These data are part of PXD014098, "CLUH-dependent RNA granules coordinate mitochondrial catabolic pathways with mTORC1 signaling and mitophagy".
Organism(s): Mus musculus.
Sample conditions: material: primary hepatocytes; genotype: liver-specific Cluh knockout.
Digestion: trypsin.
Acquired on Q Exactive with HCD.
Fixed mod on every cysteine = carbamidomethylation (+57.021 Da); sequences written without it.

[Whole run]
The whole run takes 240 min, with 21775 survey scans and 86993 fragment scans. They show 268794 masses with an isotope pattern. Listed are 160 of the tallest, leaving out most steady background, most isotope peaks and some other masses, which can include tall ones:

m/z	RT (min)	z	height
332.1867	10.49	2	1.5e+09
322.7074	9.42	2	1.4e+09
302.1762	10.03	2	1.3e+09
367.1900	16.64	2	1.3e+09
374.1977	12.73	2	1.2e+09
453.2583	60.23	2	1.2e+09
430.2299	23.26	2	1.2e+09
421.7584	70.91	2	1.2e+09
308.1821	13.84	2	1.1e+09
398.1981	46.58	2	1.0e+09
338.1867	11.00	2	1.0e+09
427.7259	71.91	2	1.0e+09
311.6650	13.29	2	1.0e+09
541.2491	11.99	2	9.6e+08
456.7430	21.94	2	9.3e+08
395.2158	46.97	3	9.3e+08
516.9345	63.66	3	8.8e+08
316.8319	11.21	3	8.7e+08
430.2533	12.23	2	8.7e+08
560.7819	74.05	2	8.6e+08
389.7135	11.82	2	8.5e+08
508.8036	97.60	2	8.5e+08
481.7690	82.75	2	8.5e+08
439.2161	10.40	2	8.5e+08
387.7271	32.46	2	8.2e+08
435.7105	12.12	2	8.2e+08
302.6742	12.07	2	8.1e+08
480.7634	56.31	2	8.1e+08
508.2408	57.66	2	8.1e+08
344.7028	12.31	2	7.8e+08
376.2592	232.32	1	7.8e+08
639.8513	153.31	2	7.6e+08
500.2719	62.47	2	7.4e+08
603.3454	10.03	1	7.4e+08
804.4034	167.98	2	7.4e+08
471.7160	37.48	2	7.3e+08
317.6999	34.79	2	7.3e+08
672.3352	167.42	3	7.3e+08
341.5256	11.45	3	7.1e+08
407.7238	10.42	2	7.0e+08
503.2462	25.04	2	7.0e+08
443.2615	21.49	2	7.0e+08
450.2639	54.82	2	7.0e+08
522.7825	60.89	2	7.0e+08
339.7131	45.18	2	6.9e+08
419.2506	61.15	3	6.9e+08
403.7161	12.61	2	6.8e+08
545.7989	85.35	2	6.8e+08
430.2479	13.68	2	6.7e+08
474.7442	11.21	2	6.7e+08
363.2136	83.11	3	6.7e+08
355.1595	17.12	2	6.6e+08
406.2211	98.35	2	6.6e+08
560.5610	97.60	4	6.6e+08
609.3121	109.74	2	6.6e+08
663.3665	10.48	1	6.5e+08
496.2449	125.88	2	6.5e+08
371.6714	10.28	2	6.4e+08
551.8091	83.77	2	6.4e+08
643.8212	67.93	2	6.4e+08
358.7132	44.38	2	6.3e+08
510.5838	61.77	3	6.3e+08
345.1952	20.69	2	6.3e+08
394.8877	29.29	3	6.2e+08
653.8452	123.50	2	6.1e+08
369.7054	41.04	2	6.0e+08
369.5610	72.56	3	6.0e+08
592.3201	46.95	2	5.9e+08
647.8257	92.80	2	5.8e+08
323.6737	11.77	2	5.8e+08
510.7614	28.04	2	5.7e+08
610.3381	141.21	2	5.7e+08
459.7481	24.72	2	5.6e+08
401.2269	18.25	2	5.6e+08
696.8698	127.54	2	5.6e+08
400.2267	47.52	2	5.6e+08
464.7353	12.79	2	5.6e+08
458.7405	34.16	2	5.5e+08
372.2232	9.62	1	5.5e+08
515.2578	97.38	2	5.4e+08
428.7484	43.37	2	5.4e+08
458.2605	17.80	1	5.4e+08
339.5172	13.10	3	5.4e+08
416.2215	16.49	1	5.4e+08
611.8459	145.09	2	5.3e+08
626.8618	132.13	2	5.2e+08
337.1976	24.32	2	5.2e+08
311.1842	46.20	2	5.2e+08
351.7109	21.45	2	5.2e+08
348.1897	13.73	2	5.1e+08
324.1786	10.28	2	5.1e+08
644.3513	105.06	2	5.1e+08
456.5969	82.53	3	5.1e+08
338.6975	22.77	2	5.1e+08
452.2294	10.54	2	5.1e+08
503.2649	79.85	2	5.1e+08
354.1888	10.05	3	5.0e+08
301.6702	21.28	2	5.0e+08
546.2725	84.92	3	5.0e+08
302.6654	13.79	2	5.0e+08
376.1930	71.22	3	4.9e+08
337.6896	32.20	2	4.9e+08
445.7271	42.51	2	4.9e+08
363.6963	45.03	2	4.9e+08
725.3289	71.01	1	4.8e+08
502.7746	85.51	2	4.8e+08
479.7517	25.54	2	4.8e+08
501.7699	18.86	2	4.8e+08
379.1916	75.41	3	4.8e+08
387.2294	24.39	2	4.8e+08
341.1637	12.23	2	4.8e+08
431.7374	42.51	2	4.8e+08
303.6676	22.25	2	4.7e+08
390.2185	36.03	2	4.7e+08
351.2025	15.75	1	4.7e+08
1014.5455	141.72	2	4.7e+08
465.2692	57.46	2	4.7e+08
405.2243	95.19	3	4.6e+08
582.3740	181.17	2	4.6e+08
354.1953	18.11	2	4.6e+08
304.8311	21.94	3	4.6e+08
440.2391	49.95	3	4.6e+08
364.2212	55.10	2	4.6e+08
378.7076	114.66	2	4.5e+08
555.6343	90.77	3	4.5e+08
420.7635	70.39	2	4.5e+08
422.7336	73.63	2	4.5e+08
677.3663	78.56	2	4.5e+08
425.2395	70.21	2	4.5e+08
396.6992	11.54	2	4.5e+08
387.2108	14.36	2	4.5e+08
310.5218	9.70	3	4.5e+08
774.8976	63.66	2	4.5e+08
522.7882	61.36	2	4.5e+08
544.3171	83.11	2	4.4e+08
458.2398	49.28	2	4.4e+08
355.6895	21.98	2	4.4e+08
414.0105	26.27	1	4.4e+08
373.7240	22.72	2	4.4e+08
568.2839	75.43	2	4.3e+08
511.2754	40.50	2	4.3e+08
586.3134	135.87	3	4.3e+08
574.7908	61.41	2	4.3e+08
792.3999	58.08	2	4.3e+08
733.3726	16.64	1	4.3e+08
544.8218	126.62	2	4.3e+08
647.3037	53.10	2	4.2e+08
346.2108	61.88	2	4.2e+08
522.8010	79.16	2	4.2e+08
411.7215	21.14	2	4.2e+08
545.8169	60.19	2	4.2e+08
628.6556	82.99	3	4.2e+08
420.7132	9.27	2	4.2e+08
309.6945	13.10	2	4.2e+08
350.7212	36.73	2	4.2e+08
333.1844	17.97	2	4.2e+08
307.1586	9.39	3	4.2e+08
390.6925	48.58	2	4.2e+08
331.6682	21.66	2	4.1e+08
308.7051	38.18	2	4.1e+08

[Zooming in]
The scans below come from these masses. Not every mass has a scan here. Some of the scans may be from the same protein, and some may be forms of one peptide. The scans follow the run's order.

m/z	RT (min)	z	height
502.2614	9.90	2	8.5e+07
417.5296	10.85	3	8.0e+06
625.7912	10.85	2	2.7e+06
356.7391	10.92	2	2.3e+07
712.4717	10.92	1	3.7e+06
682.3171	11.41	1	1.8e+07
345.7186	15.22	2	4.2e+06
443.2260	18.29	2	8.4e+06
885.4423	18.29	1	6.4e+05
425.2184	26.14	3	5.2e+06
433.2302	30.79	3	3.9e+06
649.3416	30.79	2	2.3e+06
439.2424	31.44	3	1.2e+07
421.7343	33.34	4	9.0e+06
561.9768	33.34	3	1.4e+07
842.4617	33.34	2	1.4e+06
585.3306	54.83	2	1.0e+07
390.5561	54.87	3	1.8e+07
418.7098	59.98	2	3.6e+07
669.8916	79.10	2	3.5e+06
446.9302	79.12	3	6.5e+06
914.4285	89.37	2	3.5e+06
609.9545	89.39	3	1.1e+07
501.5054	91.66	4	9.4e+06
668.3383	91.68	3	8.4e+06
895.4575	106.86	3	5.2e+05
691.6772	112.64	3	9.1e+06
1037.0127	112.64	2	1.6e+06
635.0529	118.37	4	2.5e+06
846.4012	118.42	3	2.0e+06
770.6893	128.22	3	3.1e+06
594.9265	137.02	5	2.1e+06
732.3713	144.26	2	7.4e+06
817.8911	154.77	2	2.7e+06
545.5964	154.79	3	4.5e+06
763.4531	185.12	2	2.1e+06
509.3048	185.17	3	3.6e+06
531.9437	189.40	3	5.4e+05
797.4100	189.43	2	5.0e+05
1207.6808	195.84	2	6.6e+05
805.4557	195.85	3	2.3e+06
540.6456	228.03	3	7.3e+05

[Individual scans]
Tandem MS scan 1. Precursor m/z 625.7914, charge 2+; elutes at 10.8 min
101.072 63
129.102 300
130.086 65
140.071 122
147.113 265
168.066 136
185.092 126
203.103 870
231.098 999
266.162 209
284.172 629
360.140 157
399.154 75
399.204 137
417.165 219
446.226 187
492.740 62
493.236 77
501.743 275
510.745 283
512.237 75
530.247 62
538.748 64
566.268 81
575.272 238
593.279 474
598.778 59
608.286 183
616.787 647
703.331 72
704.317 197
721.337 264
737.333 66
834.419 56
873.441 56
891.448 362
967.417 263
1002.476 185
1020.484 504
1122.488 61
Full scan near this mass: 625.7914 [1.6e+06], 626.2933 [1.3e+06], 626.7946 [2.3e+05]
Peak labels:
147.113 → y1+
284.172 → y2+
399.204 → y3+
593.279 → y5+
721.337 → y6+
834.419 → y7+
891.448 → y8+
446.226 → y8++
1020.484 → y9+
510.745 → y9++
575.272 → y10++
231.098 → b2+
360.140 → b3+
417.165 → b4+
530.247 → b5+
967.417 → b9+
129.102 → y1-H2O+
130.086 → y1-NH3+
266.162 → y2-H2O+
703.331 → y6-H2O+
704.317 → y6-NH3+
873.441 → y8-H2O+
1002.476 → y9-H2O+
501.743 → y9-H2O++
566.268 → y10-H2O++
399.154 → b4-H2O+
512.237 → b5-H2O+
203.103 → a2+
616.787 → precursor-H2O++
101.072 → immonium Q
First choice: TEEGLQGHDHK
Conf.: secure

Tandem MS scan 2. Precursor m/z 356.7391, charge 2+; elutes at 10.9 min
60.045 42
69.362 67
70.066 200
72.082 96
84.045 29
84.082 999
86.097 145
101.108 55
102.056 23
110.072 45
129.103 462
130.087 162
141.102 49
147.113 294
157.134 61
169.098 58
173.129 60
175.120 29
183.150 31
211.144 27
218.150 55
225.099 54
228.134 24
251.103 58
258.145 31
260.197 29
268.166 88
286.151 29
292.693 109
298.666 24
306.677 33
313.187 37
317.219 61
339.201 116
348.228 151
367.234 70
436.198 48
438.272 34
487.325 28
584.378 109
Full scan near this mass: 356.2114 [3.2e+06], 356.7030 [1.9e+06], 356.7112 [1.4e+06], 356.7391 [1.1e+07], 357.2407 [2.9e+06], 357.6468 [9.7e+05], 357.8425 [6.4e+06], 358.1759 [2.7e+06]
Peak labels:
147.113 → y1+
218.150 → y2+
317.219 → y3+
487.325 → y5+
584.378 → y6+
292.693 → y6++
129.103 → y1-H2O+
130.087 → y1-NH3+
101.108 → a1+
348.228 → precursor-NH3++
268.166 → int. PAV
367.234 → int. PAVV
438.272 → int. PAVVA
70.066 → immonium P
72.082 → immonium V
84.082 → immonium K-NH3
First choice: KPAVVAK
Conf.: secure

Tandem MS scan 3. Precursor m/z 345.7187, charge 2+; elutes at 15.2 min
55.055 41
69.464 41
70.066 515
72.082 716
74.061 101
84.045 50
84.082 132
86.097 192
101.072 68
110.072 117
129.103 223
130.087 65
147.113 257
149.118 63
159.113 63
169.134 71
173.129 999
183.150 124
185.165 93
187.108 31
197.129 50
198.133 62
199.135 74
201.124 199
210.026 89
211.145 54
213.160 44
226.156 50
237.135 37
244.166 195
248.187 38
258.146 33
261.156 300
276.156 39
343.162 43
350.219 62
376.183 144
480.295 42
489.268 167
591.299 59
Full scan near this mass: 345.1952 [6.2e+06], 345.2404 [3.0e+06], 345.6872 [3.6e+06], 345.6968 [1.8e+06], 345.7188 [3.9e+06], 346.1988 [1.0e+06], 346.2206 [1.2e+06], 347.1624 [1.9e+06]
Peak labels: none
First choice: unidentified

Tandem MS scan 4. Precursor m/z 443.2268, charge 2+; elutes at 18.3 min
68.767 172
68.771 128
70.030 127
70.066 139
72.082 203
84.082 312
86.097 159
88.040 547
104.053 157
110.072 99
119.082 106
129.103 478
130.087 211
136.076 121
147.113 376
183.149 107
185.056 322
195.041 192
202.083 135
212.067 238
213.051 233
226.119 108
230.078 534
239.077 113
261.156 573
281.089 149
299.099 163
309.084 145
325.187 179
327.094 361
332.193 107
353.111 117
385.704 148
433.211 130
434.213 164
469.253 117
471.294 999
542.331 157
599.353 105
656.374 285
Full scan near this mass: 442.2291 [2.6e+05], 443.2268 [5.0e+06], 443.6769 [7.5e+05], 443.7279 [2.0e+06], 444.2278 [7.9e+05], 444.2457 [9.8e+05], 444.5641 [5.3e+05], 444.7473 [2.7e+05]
Peak labels:
147.113 → y1+
261.156 → y2+
471.294 → y4+
542.331 → y5+
599.353 → y6+
656.374 → y7+
230.078 → b2+
129.103 → y1-H2O+
130.087 → y1-NH3+
212.067 → b2-H2O+
213.051 → b2-NH3+
327.094 → b4-NH3+
88.040 → a1+
202.083 → a2+
226.119 → int. GAP
325.187 → int. PIN
70.066 → immonium P
84.082 → immonium K-NH3
86.097 → immonium L/I
First choice: DNGGAPINK
Conf.: secure

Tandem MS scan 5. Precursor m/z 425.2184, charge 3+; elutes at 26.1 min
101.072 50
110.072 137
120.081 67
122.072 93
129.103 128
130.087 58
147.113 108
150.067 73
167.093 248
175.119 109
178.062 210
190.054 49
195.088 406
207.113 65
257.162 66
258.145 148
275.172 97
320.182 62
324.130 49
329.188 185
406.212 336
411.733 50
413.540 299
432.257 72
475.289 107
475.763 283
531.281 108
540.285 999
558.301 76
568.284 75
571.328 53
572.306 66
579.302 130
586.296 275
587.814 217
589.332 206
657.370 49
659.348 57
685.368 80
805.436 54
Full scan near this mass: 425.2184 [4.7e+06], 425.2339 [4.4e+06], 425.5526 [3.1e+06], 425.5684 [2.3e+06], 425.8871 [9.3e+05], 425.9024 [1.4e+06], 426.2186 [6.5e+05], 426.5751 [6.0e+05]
Peak labels:
175.119 → y1+
432.257 → y4+
411.733 → y7++
475.763 → y8++
540.285 → y9++
406.212 → y10+++
195.088 → b2+
324.130 → b3+
571.328 → y5-NH3+
805.436 → y7-NH3+
531.281 → y9-H2O++
167.093 → a2+
258.145 → int. GSL
101.072 → immonium Q
110.072 → immonium H
120.081 → immonium F
First choice: GHEQSFRGSLR
Conf.: secure

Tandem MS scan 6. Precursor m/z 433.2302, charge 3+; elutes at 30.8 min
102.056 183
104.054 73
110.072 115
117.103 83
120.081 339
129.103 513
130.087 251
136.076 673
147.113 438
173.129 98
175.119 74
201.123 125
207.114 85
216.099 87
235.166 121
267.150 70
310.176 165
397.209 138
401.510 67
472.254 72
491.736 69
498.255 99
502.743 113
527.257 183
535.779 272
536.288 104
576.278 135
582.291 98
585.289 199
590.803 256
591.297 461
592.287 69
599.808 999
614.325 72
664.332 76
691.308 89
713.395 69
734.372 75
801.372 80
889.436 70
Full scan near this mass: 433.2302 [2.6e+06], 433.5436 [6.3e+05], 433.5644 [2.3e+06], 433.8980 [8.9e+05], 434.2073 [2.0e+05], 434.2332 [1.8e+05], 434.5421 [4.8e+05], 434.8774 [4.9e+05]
Peak labels:
147.113 → y1+
310.176 → y2+
397.209 → y3+
498.255 → y4+
585.289 → y5+
535.779 → y9++
599.808 → y10++
713.395 → b6+
129.103 → y1-H2O+
130.087 → y1-NH3+
590.803 → y10-H2O++
591.297 → y10-NH3++
173.129 → int. LS-CO
201.123 → int. LS
102.056 → immonium E
136.076 → immonium Y
First choice: VQRLSESTSYK
Conf.: secure

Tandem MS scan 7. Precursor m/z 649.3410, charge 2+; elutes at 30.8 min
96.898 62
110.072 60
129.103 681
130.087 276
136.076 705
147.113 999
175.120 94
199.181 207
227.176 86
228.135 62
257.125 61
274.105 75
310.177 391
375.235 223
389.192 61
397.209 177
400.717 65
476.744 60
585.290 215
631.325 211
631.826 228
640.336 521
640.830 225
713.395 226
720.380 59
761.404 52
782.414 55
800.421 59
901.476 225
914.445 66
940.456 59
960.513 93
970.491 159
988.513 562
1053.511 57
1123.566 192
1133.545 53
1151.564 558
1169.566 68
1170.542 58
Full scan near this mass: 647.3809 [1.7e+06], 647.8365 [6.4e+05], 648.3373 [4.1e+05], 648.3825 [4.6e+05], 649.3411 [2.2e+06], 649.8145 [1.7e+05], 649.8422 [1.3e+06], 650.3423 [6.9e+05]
The same neutral mass as scan 6, in a different charge state and at about the same time. Recurring here: scan 6's b6+, y1+, y2+, y3+ and y5+.
Peak labels:
147.113 → y1+
310.177 → y2+
397.209 → y3+
585.290 → y5+
914.445 → y8+
228.135 → b2+
713.395 → b6+
800.421 → b7+
400.717 → b7++
901.476 → b8+
988.513 → b9+
1151.564 → b10+
129.103 → y1-H2O+
130.087 → y1-NH3+
782.414 → b7-H2O+
970.491 → b9-H2O+
960.513 → a9+
640.336 → precursor-H2O++
640.830 → precursor-NH3++
136.076 → immonium Y
First choice: VQRLSESTSYK
Conf.: secure

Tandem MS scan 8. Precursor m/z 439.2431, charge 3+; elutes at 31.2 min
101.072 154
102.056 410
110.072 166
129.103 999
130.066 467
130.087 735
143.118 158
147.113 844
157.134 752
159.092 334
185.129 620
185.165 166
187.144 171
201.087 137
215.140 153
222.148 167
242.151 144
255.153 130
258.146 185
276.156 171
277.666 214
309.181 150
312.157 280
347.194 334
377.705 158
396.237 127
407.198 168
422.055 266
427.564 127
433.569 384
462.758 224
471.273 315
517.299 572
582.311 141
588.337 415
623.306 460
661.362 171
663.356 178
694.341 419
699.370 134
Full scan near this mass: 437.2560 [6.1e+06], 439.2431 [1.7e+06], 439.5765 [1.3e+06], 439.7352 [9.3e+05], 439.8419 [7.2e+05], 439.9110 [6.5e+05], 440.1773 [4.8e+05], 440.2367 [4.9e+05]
Peak labels:
147.113 → y1+
276.156 → y2+
347.194 → y3+
517.299 → y5+
588.337 → y6+
129.103 → y1-H2O+
130.087 → y1-NH3+
258.146 → y2-H2O+
699.370 → y7-NH3+
582.311 → b4-H2O+
433.569 → precursor-NH3+++
157.134 → int. IA-CO
185.129 → int. IA
201.087 → int. AE
242.151 → int. AGI
101.072 → immonium Q
102.056 → immonium E
159.092 → immonium W
First choice: RKWEQAGIAEK
Conf.: secure

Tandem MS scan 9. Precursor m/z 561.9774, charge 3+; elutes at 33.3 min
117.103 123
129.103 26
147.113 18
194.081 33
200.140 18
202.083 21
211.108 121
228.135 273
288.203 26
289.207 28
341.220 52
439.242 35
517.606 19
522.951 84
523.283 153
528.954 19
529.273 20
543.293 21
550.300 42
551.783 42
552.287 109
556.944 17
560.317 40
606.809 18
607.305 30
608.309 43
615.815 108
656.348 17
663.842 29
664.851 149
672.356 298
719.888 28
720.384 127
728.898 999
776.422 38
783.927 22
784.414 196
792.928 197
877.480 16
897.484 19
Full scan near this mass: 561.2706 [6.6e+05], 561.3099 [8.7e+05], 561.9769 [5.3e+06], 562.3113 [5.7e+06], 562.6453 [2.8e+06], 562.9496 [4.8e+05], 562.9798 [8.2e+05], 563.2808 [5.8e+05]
Peak labels:
147.113 → y1+
560.317 → y4+
551.783 → y8++
615.815 → y9++
672.356 → y10++
728.898 → y11++
792.928 → y12++
528.954 → y12+++
228.135 → b2+
341.220 → b3+
129.103 → y1-H2O+
543.293 → y4-NH3+
606.809 → y9-H2O++
607.305 → y9-NH3++
663.842 → y10-NH3++
719.888 → y11-H2O++
720.384 → y11-NH3++
783.927 → y12-H2O++
784.414 → y12-NH3++
211.108 → b2-NH3+
200.140 → a2+
First choice: VQLIQREQEQREK
Conf.: secure

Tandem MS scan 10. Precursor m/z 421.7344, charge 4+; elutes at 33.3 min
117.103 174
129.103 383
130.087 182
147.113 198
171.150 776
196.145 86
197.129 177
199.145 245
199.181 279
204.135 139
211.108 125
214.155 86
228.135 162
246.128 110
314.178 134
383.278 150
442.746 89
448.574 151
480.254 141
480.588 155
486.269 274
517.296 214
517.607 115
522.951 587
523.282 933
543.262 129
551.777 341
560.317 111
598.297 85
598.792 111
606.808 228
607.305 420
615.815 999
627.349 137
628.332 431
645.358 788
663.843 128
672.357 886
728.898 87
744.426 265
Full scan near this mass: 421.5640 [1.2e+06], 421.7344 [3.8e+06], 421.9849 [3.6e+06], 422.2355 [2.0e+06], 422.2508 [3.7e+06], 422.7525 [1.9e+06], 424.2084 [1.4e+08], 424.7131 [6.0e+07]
Same neutral mass as scan 9, in a different charge state and at about the same time. Recurring here: scan 9's b2+, y1+, y4+, y9++, y10++ and y11++.
Peak labels:
147.113 → y1+
560.317 → y4+
615.815 → y9++
672.357 → y10++
448.574 → y10+++
728.898 → y11++
486.269 → y11+++
228.135 → b2+
129.103 → y1-H2O+
130.087 → y1-NH3+
606.808 → y9-H2O++
607.305 → y9-NH3++
663.843 → y10-NH3++
211.108 → b2-NH3+
First choice: VQLIQREQEQREK
Conf.: secure

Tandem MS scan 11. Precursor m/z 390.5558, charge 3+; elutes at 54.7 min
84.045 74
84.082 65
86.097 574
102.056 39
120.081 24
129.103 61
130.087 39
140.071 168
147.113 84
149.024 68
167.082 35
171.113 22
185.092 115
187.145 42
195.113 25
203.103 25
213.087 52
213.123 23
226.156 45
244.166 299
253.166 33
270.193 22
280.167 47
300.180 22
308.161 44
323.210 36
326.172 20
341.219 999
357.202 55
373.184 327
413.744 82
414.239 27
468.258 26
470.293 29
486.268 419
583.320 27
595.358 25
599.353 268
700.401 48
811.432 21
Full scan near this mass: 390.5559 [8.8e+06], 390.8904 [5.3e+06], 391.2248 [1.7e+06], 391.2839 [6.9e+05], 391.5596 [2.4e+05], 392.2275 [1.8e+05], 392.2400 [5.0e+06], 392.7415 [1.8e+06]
Peak labels:
147.113 → y1+
244.166 → y2+
341.219 → y3+
171.113 → y3++
357.202 → y6++
413.744 → y7++
129.103 → y1-H2O+
130.087 → y1-NH3+
226.156 → y2-H2O+
323.210 → y3-H2O+
213.087 → b2-H2O+
326.172 → b3-H2O+
595.358 → b5-H2O+
811.432 → b7-H2O+
102.056 → a1+
203.103 → a2+
195.113 → int. PP
270.193 → int. LR
373.184 → int. RTD
486.268 → int. LRTD
84.045 → immonium E-H2O
84.082 → immonium K-NH3
86.097 → immonium L/I
First choice: ETLLRTDPPK
Conf.: secure

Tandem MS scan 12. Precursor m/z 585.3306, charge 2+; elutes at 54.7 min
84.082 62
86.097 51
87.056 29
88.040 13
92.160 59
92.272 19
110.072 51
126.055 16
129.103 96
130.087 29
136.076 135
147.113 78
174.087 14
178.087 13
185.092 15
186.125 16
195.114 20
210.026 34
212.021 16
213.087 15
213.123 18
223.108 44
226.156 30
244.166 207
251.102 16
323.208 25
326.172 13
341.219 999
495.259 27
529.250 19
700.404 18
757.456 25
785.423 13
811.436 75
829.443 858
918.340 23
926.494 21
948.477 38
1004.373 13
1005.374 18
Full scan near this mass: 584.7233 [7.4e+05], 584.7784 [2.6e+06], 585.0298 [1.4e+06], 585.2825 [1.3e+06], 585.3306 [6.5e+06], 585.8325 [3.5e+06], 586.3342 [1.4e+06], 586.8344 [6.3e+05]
The same neutral mass as scan 11, in a different charge state and at about the same time. Shared peaks include that scan's y1+, y2+ and y3+.
Peak labels:
147.113 → y1+
244.166 → y2+
341.219 → y3+
829.443 → b7+
926.494 → b8+
129.103 → y1-H2O+
130.087 → y1-NH3+
226.156 → y2-H2O+
323.208 → y3-H2O+
213.087 → b2-H2O+
326.172 → b3-H2O+
811.436 → b7-H2O+
195.114 → int. PP
84.082 → immonium K-NH3
86.097 → immonium L/I
88.040 → immonium D
First choice: ETLLRTDPPK
Conf.: probable

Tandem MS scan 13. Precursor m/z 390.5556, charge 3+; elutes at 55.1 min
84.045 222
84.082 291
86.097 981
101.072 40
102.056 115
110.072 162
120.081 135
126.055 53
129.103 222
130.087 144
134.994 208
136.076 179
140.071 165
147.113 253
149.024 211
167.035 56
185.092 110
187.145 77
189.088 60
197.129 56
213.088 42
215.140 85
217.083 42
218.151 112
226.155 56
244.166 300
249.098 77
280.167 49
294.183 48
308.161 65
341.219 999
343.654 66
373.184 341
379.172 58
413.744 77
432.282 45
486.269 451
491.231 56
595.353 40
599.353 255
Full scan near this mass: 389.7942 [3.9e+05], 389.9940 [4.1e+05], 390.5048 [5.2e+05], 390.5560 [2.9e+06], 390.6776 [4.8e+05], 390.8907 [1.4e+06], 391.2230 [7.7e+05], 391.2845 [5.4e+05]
Same precursor as scan 11 and at about the same time. The peaks in common include that scan's y1+, y2+, y3+ and y7++.
Peak labels:
147.113 → y1+
244.166 → y2+
341.219 → y3+
413.744 → y7++
129.103 → y1-H2O+
130.087 → y1-NH3+
226.155 → y2-H2O+
213.088 → b2-H2O+
595.353 → b5-H2O+
102.056 → a1+
187.145 → int. TL-CO
189.088 → int. TD-CO
197.129 → int. TL-H2O
215.140 → int. TL
217.083 → int. TD
373.184 → int. RTD
486.269 → int. LRTD
84.045 → immonium E-H2O
84.082 → immonium K-NH3
86.097 → immonium L/I
First choice: ETLLRTDPPK
Conf.: probable

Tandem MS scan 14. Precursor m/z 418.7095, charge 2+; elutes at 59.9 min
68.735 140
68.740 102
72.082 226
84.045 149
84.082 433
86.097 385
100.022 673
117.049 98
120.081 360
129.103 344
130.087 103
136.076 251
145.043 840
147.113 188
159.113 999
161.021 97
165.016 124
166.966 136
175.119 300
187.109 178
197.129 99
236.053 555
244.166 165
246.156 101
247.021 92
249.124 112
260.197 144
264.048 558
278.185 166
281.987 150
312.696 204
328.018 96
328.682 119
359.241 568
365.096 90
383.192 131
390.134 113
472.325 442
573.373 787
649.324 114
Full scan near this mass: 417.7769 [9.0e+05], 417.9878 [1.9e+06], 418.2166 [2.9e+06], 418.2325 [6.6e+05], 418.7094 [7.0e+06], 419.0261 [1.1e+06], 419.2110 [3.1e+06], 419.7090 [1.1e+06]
Peak labels:
175.119 → y1+
246.156 → y2+
359.241 → y3+
472.325 → y4+
365.096 → b3+
86.097 → immonium L/I
First choice: CGM[Oxidation]LLAR
Conf.: favoured

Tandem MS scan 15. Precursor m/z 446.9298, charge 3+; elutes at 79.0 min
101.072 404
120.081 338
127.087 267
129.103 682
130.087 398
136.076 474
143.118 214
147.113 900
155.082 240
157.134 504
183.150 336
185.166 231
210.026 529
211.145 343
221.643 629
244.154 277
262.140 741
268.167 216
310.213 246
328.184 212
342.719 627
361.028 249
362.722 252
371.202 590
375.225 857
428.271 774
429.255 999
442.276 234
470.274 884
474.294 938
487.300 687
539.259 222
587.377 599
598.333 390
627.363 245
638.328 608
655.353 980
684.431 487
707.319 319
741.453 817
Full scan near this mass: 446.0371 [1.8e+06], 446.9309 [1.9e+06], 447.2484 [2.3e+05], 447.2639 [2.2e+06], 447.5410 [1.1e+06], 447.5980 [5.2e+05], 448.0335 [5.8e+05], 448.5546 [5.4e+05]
Peak labels:
147.113 → y1+
262.140 → y2+
375.225 → y3+
474.294 → y4+
587.377 → y5+
684.431 → y6+
342.719 → y6++
741.453 → y7+
371.202 → b3+
470.274 → b4+
598.333 → b5+
655.353 → b6+
328.184 → b6++
129.103 → y1-H2O+
130.087 → y1-NH3+
120.081 → b2-NH3++
638.328 → b6-NH3+
442.276 → a4+
627.363 → a6+
127.087 → int. GP-CO
155.082 → int. GP
183.150 → int. PL-CO
211.145 → int. PL
268.167 → int. GPL
310.213 → int. PLV
101.072 → immonium Q
First choice: VRDVQGPLVLDK
Conf.: secure

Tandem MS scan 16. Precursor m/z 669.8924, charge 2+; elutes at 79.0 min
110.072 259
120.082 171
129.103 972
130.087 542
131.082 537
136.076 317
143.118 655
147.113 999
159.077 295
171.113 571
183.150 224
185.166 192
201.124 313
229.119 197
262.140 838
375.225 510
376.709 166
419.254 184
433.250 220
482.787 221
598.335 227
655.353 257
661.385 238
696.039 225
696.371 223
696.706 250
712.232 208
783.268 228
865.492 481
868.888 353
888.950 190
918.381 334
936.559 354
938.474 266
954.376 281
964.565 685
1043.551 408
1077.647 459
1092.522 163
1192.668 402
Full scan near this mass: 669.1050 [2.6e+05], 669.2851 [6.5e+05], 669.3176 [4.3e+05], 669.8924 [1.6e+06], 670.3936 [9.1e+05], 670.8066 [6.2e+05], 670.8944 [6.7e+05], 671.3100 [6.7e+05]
Same neutral mass as scan 15, at another charge and at about the same time. The peaks in common include that scan's b5+, b6+, y1+, y2+ and y3+.
Peak labels:
147.113 → y1+
262.140 → y2+
375.225 → y3+
598.335 → b5+
655.353 → b6+
376.709 → b7++
865.492 → b8+
433.250 → b8++
964.565 → b9+
482.787 → b9++
1077.647 → b10+
1192.668 → b11+
129.103 → y1-H2O+
130.087 → y1-NH3+
936.559 → a9+
661.385 → precursor-NH3++
201.124 → int. LD-CO
229.119 → int. LD
First choice: VRDVQGPLVLDK
Conf.: secure

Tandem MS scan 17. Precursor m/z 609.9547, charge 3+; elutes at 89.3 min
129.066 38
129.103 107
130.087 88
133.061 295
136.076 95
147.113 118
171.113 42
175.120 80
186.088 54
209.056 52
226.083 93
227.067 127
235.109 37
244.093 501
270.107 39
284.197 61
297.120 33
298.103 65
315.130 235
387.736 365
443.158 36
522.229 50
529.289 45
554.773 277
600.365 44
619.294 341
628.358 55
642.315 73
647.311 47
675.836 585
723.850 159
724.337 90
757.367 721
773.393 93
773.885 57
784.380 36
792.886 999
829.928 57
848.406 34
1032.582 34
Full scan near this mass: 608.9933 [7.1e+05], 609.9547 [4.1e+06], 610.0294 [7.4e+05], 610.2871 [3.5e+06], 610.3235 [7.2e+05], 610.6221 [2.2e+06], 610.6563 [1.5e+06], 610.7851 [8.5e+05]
Peak labels:
175.120 → y1+
554.773 → y9++
619.294 → y10++
675.836 → y11++
757.367 → y12++
792.886 → y13++
244.093 → b2+
315.130 → b3+
784.380 → y13-NH3++
848.406 → y14-NH3++
226.083 → b2-H2O+
227.067 → b2-NH3+
297.120 → b3-H2O+
298.103 → b3-NH3+
235.109 → int. AY
136.076 → immonium Y
First choice: DQAYLEGTCMQSLRR
Conf.: probable

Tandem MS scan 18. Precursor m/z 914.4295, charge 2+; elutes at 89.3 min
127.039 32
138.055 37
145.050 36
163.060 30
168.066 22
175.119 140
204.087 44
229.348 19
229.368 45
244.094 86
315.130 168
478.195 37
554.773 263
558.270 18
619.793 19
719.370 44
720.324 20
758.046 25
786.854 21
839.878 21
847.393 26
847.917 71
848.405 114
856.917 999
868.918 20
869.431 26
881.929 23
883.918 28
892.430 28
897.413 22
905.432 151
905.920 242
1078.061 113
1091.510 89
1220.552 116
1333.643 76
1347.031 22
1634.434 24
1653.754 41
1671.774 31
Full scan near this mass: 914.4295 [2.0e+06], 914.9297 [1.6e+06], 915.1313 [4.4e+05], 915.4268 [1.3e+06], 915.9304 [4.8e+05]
The same neutral mass as scan 17, at another charge and at about the same time. Shared peaks include that scan's b2+, b3+, y1+ and y9++.
Peak labels:
175.119 → y1+
554.773 → y9++
856.917 → y14++
244.094 → b2+
315.130 → b3+
478.195 → b4+
720.324 → b6+
1653.754 → b14+
1091.510 → y9-NH3+
1220.552 → y10-NH3+
1333.643 → y11-NH3+
847.917 → y14-H2O++
848.405 → y14-NH3++
905.432 → precursor-H2O++
905.920 → precursor-NH3++
First choice: DQAYLEGTCMQSLRR
Conf.: probable

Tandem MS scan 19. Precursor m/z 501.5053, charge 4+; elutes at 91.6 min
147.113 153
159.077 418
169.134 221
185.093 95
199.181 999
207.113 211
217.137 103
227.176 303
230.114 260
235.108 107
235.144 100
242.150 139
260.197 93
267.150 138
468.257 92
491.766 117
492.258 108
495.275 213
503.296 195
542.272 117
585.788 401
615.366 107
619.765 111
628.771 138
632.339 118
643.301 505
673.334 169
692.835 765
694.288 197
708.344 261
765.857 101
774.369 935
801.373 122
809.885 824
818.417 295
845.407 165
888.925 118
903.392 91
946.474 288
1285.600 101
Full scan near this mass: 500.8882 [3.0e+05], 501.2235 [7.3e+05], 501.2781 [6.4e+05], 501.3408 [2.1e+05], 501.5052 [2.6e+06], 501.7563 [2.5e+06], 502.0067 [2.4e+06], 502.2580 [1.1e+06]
Peak labels:
147.113 → y1+
503.296 → y4+
632.339 → y5+
818.417 → y6+
946.474 → y7+
542.272 → y8++
585.788 → y9++
1285.600 → y10+
643.301 → y10++
692.835 → y11++
774.369 → y12++
809.885 → y13++
845.407 → y14++
888.925 → y15++
227.176 → b2+
765.857 → y12-NH3++
199.181 → a2+
159.077 → int. SA
207.113 → int. AY-CO
230.114 → int. SAA
235.108 → int. AY
First choice: LLSAAYVDSHQWEAREK
Conf.: secure

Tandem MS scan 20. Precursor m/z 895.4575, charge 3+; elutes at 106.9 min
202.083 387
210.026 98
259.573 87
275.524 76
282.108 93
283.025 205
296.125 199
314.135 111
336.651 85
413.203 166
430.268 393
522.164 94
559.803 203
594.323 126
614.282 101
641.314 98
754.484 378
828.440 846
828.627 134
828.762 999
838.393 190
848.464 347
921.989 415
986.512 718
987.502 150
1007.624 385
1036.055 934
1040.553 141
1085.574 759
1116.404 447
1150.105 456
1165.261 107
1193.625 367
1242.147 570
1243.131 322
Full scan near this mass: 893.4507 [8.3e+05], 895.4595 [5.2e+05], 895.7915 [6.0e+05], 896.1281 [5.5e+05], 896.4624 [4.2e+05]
Peak labels:
430.268 → y4+
754.484 → y7+
1007.624 → y10+
848.464 → y16++
921.989 → y17++
986.512 → y18++
1036.055 → y19++
1085.574 → y20++
1150.105 → y21++
1193.625 → y22++
1242.147 → y23++
828.440 → y23+++
202.083 → b2+
614.282 → b6+
282.108 → b3-NH3+
296.125 → int. PSE-H2O
314.135 → int. PSE
413.203 → int. PSEV
594.323 → int. PDKPGV
641.314 → int. PSEVVE
First choice: SNPSEVVEFSTCPDKPGVPVKPSVK
Conf.: probable

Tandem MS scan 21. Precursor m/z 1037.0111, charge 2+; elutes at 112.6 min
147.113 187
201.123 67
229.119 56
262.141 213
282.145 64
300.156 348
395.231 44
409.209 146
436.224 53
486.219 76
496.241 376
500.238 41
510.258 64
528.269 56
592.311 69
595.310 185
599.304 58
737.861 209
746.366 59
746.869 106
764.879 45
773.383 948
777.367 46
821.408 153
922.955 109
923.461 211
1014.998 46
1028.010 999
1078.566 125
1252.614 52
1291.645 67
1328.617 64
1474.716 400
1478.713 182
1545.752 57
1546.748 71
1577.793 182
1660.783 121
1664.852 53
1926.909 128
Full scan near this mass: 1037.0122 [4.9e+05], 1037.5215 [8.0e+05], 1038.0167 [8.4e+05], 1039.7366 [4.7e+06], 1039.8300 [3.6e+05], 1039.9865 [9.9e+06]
Peak labels:
147.113 → y1+
262.141 → y2+
409.209 → y3+
496.241 → y4+
595.310 → y5+
821.408 → y7+
1474.716 → y13+
737.861 → y13++
1545.752 → y14+
773.383 → y14++
1660.783 → y15+
922.955 → y17++
229.119 → b2+
300.156 → b3+
528.269 → b5+
599.304 → b6+
1252.614 → b12+
1478.713 → b14+
1577.793 → b15+
1926.909 → b18+
282.145 → b3-H2O+
395.231 → b4-H2O+
510.258 → b5-H2O+
201.123 → a2+
1028.010 → precursor-H2O++
923.461 → y17++ 13C
1546.748 → y14+ 13C
First choice: EVALDAPSPDRTPEVSFDK
Conf.: secure

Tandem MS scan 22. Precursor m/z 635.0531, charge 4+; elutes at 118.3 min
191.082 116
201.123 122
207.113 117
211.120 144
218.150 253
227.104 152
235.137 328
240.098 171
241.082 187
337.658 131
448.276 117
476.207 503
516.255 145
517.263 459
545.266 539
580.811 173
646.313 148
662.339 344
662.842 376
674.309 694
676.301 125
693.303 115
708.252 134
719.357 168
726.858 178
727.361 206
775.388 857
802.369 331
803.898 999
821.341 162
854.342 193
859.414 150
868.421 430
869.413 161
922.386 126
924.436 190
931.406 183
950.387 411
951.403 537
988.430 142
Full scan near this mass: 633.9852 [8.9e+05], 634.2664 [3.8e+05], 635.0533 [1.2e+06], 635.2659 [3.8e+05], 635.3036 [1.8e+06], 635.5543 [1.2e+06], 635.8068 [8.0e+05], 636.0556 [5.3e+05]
Peak labels:
218.150 → y2+
580.811 → y9++
662.339 → y10++
726.858 → y11++
775.388 → y12++
517.263 → y12+++
803.898 → y13++
868.421 → y14++
545.266 → b4+
674.309 → b5+
337.658 → b5++
802.369 → b6+
931.406 → b7+
988.430 → b8+
201.123 → y2-NH3+
859.414 → y14-H2O++
211.120 → b2-NH3+
646.313 → a5+
227.104 → int. PE
662.842 → y10++ 13C
727.361 → y11++ 13C
First choice: ARWMEQEGPEYWERETQIAK
Conf.: probable

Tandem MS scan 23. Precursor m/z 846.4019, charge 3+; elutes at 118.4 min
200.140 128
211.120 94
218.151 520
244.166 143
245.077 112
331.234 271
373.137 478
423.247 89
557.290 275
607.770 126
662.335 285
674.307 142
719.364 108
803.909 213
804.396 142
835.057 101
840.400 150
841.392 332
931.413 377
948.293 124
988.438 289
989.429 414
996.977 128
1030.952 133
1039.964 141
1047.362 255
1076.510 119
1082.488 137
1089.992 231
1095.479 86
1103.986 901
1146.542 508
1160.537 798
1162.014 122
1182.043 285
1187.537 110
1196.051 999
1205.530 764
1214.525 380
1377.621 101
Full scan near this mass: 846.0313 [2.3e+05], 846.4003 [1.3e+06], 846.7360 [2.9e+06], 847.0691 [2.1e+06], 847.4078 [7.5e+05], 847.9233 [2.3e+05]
The same neutral mass as scan 22, in a different charge state and at about the same time. The peaks in common include that scan's b5+, b7+, b8+, y2+, y10++ and y13++.
Peak labels:
218.151 → y2+
331.234 → y3+
423.247 → y7++
662.335 → y10++
803.909 → y13++
996.977 → y16++
674.307 → b5+
931.413 → b7+
988.438 → b8+
1214.525 → b10+
607.770 → b10++
989.429 → b15++
1039.964 → b16++
1103.986 → b17++
1160.537 → b18++
1196.051 → b19++
200.140 → y2-H2O+
1146.542 → y18-H2O++
211.120 → b2-NH3+
1030.952 → b16-H2O++
1095.479 → b17-NH3++
1187.537 → b19-NH3++
840.400 → precursor-H2O+++
First choice: ARWMEQEGPEYWERETQIAK
Conf.: secure

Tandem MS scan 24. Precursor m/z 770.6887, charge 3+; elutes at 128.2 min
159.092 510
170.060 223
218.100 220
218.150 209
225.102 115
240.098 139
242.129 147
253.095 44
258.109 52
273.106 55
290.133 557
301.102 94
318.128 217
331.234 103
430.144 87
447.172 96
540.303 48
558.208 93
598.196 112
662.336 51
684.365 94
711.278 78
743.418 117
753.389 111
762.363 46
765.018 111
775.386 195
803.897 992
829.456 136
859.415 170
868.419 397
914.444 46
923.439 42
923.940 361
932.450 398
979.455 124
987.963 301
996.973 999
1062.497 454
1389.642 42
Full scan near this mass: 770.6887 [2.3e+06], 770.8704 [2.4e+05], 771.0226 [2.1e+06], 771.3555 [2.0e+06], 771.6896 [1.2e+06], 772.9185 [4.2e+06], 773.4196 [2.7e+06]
Relative to scan 22, this peptide measures about 227.14 Da lighter. Shared peaks include that scan's y2+, y10++, y12++, y13++ and y14++. Shifted by that mass: scan 22's b4+ to 318.128 (b2+ here), b5+ to 447.172 (b3+ here).
Peak labels:
218.150 → y2+
331.234 → y3+
662.336 → y10++
775.386 → y12++
803.897 → y13++
868.419 → y14++
932.450 → y15++
996.973 → y16++
1062.497 → y17++
318.128 → b2+
447.172 → b3+
859.415 → y14-H2O++
923.439 → y15-H2O++
923.940 → y15-NH3++
987.963 → y16-H2O++
558.208 → b4-NH3+
290.133 → a2+
765.018 → precursor-NH3+++
240.098 → int. EQ-H2O
258.109 → int. EQ
159.092 → immonium W
First choice: WMEQEGPEYWERETQIAK
Conf.: secure

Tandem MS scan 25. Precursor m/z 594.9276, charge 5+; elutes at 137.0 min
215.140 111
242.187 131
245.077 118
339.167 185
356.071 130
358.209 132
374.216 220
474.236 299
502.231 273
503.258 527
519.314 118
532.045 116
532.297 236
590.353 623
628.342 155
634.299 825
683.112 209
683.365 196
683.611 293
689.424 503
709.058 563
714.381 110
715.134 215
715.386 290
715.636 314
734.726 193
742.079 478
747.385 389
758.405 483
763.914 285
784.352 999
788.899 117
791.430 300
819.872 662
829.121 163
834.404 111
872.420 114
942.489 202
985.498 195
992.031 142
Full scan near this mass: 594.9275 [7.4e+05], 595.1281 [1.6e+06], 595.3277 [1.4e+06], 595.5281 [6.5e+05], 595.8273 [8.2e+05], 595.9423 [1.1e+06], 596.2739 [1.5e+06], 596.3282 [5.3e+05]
Peak labels:
374.216 → y3+
503.258 → y4+
634.299 → y5+
747.385 → y6+
763.914 → y13++
734.726 → y19+++
758.405 → y20+++
791.430 → y21+++
829.121 → y22+++
242.187 → b2+
709.058 → b19+++
742.079 → b20+++
714.381 → b13-NH3++
First choice: LKDEIVAHLRGPDGRPLQEVIMEQAR
Conf.: probable

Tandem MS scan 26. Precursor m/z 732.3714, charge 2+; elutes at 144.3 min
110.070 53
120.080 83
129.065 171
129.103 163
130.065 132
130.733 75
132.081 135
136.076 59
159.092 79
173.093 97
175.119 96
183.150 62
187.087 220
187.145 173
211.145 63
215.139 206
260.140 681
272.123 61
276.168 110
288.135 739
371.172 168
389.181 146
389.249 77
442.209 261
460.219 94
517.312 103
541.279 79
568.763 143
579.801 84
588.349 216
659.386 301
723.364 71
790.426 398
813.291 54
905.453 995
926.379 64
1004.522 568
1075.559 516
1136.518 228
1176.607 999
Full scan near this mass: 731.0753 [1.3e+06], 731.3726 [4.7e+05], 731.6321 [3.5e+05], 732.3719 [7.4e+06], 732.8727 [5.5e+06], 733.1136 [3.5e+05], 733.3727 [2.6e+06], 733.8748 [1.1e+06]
Peak labels:
175.119 → y1+
276.168 → y2+
389.249 → y3+
517.312 → y4+
588.349 → y5+
659.386 → y6+
790.426 → y7+
905.453 → y8+
1004.522 → y9+
1075.559 → y10+
1176.607 → y11+
288.135 → b2+
389.181 → b3+
460.219 → b4+
579.801 → y11-H2O++
371.172 → b3-H2O+
442.209 → b4-H2O+
541.279 → b5-H2O+
260.140 → a2+
723.364 → precursor-H2O++
173.093 → int. TA
187.145 → int. IT-CO
215.139 → int. IT
159.092 → immonium W
First choice: TWTAVDMAAQITR
Conf.: secure

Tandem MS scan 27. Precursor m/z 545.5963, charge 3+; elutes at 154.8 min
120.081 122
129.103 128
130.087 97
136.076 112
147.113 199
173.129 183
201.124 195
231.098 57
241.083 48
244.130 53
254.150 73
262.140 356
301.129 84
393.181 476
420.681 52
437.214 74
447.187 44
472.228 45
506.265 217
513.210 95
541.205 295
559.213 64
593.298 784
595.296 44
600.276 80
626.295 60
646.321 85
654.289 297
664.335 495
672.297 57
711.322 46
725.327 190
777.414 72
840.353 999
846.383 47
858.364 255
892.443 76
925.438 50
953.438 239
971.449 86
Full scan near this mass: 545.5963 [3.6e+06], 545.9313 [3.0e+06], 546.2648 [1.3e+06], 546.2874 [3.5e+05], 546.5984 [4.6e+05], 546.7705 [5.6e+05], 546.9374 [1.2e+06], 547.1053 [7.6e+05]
Peak labels:
147.113 → y1+
262.140 → y2+
393.181 → y3+
506.265 → y4+
593.298 → y5+
664.335 → y6+
777.414 → y7+
892.443 → y8+
559.213 → b4+
672.297 → b5+
858.364 → b7+
971.449 → b8+
129.103 → y1-H2O+
130.087 → y1-NH3+
244.130 → y2-H2O+
646.321 → y6-H2O+
241.083 → b2-H2O+
541.205 → b4-H2O+
654.289 → b5-H2O+
725.327 → b6-H2O+
840.353 → b7-H2O+
420.681 → b7-H2O++
953.438 → b8-H2O+
231.098 → a2+
173.129 → int. SL-CO
201.124 → int. SL
301.129 → int. YH
437.214 → int. HLAD
136.076 → immonium Y
First choice: EEYHLADLASLMDK
Conf.: secure

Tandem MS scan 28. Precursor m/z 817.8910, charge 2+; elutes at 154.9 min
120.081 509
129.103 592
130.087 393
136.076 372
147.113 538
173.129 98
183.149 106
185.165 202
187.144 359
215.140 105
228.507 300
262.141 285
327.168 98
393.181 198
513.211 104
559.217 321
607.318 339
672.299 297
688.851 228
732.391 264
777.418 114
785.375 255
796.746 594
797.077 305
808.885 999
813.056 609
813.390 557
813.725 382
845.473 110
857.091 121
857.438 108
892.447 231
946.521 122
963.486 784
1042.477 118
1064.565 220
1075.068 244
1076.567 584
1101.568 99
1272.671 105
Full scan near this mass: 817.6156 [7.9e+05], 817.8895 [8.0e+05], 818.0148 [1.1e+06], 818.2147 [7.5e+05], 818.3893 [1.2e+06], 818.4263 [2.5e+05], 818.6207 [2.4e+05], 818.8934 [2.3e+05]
The same neutral mass as scan 27, in a different charge state and at about the same time. Shared peaks include scan 27's b4+, b5+, y1+, y2+, y3+, y7+ and y8+.
Peak labels:
147.113 → y1+
262.141 → y2+
393.181 → y3+
777.418 → y7+
892.447 → y8+
963.486 → y9+
1076.567 → y10+
607.318 → y11++
688.851 → y12++
559.217 → b4+
672.299 → b5+
1042.477 → b9+
129.103 → y1-H2O+
130.087 → y1-NH3+
808.885 → precursor-H2O++
136.076 → immonium Y
First choice: EEYHLADLASLMDK
Conf.: secure

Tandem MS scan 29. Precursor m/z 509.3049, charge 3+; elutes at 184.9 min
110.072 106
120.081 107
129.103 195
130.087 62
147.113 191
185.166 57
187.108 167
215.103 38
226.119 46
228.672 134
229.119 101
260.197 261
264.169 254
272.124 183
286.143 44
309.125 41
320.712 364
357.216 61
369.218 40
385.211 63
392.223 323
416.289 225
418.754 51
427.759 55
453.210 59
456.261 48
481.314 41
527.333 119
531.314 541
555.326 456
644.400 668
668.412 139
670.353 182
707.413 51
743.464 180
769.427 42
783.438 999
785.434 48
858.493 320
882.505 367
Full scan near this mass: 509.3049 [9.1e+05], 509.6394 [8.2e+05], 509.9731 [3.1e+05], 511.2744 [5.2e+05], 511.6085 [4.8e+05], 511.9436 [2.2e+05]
Peak labels:
147.113 → y1+
260.197 → y2+
416.289 → y4+
531.314 → y5+
644.400 → y6+
743.464 → y7+
858.493 → y8+
456.261 → b4+
555.326 → b5+
668.412 → b6+
783.438 → b7+
392.223 → b7++
882.505 → b8+
129.103 → y1-H2O+
130.087 → y1-NH3+
527.333 → a5+
187.108 → int. DV-CO
215.103 → int. DV
229.119 → int. EV
272.124 → int. DGV
286.143 → int. LDG
385.211 → int. VLDG
First choice: LGREVLDVLDGVLK
Conf.: secure

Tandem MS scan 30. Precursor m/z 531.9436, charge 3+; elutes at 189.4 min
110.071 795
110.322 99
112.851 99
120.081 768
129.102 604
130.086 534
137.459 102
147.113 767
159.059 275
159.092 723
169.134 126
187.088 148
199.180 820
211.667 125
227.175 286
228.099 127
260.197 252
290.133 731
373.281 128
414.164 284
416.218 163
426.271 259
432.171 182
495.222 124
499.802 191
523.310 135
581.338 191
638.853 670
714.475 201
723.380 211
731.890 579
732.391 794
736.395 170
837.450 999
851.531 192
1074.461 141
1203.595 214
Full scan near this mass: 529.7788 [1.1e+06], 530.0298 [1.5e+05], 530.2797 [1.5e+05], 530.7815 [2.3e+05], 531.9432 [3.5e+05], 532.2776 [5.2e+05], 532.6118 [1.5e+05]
Peak labels:
147.113 → y1+
260.197 → y2+
373.281 → y3+
714.475 → y6+
851.531 → y7+
426.271 → y7++
499.802 → y8++
581.338 → y9++
638.853 → y10++
731.890 → y11++
129.102 → y1-H2O+
130.086 → y1-NH3+
723.380 → y11-NH3++
290.133 → a2+
199.180 → int. LL-CO
227.175 → int. LL
110.071 → immonium H
120.081 → immonium F
159.092 → immonium W
732.391 → y11++ 13C
First choice: MWDYFHEVLLIK
Conf.: secure

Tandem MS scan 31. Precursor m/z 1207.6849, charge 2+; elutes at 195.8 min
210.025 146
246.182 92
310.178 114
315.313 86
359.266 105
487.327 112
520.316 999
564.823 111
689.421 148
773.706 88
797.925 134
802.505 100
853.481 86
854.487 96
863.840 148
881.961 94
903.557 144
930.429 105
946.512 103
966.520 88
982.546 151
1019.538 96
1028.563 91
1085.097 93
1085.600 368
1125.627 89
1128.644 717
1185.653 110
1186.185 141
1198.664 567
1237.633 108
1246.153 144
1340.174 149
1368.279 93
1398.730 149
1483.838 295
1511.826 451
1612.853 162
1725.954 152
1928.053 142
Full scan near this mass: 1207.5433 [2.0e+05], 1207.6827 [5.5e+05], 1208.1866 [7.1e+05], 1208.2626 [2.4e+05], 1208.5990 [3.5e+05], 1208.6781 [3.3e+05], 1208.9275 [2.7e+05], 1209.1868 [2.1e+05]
Peak labels:
246.182 → y2+
359.266 → y3+
487.327 → y4+
689.421 → y6+
802.505 → y7+
903.557 → y8+
853.481 → b7+
982.546 → b8+
1398.730 → b12+
1511.826 → b13+
1612.853 → b14+
1725.954 → b15+
1928.053 → b17+
1028.563 → b18++
1085.097 → b19++
797.925 → b14-H2O++
854.487 → b15-H2O++
1019.538 → b18-H2O++
1125.627 → b20-H2O++
1198.664 → precursor-H2O++
First choice: LQELNRVESESLLTLTTQLVK
Conf.: probable

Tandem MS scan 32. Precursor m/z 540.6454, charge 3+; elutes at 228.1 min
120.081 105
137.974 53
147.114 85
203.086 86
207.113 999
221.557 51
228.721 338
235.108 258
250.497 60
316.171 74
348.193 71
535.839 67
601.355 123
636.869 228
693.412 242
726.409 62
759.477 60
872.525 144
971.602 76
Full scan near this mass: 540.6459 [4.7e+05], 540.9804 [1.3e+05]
Peak labels:
147.114 → y1+
872.525 → y7+
971.602 → y8+
535.839 → y9++
601.355 → y10++
636.869 → y11++
693.412 → y12++
235.108 → b2+
348.193 → b3+
207.113 → a2+
203.086 → int. AM
316.171 → int. LAM
120.081 → immonium F
First choice: SFLAMVVDIVRELK
Conf.: secure

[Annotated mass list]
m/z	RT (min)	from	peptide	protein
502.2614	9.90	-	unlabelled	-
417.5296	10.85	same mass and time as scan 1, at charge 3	TEEGLQGHDHK	Ndufaf1
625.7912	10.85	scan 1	TEEGLQGHDHK	Ndufaf1
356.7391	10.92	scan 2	KPAVVAK	Eef1b
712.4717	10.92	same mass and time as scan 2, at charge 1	KPAVVAK	Eef1b
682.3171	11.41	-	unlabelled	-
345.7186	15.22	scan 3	unlabelled	-
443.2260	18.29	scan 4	DNGGAPINK	Fndc3a
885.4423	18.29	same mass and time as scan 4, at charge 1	DNGGAPINK	Fndc3a
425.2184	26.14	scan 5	GHEQSFRGSLR	H2-Q7 (or a close relative)
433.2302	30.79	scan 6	VQRLSESTSYK	Fndc3a
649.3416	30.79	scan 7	VQRLSESTSYK	Fndc3a
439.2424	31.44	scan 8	RKWEQAGIAEK	H2-Q7 (or a close relative)
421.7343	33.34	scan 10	VQLIQREQEQREK	Mrps27
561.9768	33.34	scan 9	VQLIQREQEQREK	Mrps27
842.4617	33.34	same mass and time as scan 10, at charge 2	VQLIQREQEQREK	Mrps27
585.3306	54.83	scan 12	ETLLRTDPPK	H2-Q7 (or a close relative)
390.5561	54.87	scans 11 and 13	ETLLRTDPPK	H2-Q7 (or a close relative)
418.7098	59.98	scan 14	CGM[Oxidation]LLAR (uncertain)	Mrps27, if the peptide is right
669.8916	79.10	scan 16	VRDVQGPLVLDK	Ndufaf1
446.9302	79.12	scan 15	VRDVQGPLVLDK	Ndufaf1
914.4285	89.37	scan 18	DQAYLEGTCMQSLRR	H2-Q7 (or a close relative)
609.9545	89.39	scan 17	DQAYLEGTCMQSLRR	H2-Q7 (or a close relative)
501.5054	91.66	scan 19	LLSAAYVDSHQWEAREK	Mrps27
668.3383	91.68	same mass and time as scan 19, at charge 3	LLSAAYVDSHQWEAREK	Mrps27
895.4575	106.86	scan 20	SNPSEVVEFSTCPDKPGVPVKPSVK	Fndc3a
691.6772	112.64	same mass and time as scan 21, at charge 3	EVALDAPSPDRTPEVSFDK	Ndufaf1
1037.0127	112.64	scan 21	EVALDAPSPDRTPEVSFDK	Ndufaf1
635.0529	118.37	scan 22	ARWMEQEGPEYWERETQIAK	H2-Q7 (or a close relative)
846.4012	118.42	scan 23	ARWMEQEGPEYWERETQIAK	H2-Q7 (or a close relative)
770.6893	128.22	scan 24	WMEQEGPEYWERETQIAK	H2-Q7 (or a close relative)
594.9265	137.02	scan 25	LKDEIVAHLRGPDGRPLQEVIMEQAR	Ndufaf1
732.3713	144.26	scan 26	TWTAVDMAAQITR	H2-Q7 (or a close relative)
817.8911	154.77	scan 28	EEYHLADLASLMDK	Mrps27
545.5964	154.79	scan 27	EEYHLADLASLMDK	Mrps27
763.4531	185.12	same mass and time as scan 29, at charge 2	LGREVLDVLDGVLK	Mrps27
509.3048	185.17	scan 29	LGREVLDVLDGVLK	Mrps27
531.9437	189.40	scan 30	MWDYFHEVLLIK	Enpp3
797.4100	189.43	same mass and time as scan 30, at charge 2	MWDYFHEVLLIK	Enpp3
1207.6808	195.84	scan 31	LQELNRVESESLLTLTTQLVK	Mrps27
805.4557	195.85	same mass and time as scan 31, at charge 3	LQELNRVESESLLTLTTQLVK	Mrps27
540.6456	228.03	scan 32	SFLAMVVDIVRELK	Pdxk

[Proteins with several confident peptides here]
- Scans 1, 15, 16, 21 and 25: 4 peptides of Complex I intermediate-associated protein 30, mitochondrial (Ndufaf1, Q9CWX2). These scans cover residues 56-85, 98-123 and 268-279 of its 328 residues.
- Scans 4, 6, 7 and 20: 3 peptides of Fibronectin type-III domain-containing protein 3A (Fndc3a, Q8BX90). These scans cover residues 549-573, 590-598 and 1010-1020 of its 1198 residues.
- Scans 5, 8, 11, 12, 13, 17, 18, 22, 23, 24 and 26: 7 peptides of H-2 class I histocompatibility antigen, Q7 alpha chain (H2-Q7, P14429). These scans cover residues 70-100, 153-191 and 198-207 of its 334 residues. Each could also come from a close relative.
- Scans 9, 10, 19, 27, 28, 29 and 31: 5 peptides of Small ribosomal subunit protein mS27 (Mrps27, Q8BK72). These scans cover residues 29-59, 275-288, 342-362 and 388-400 of its 415 residues. Scan 14 may belong here too.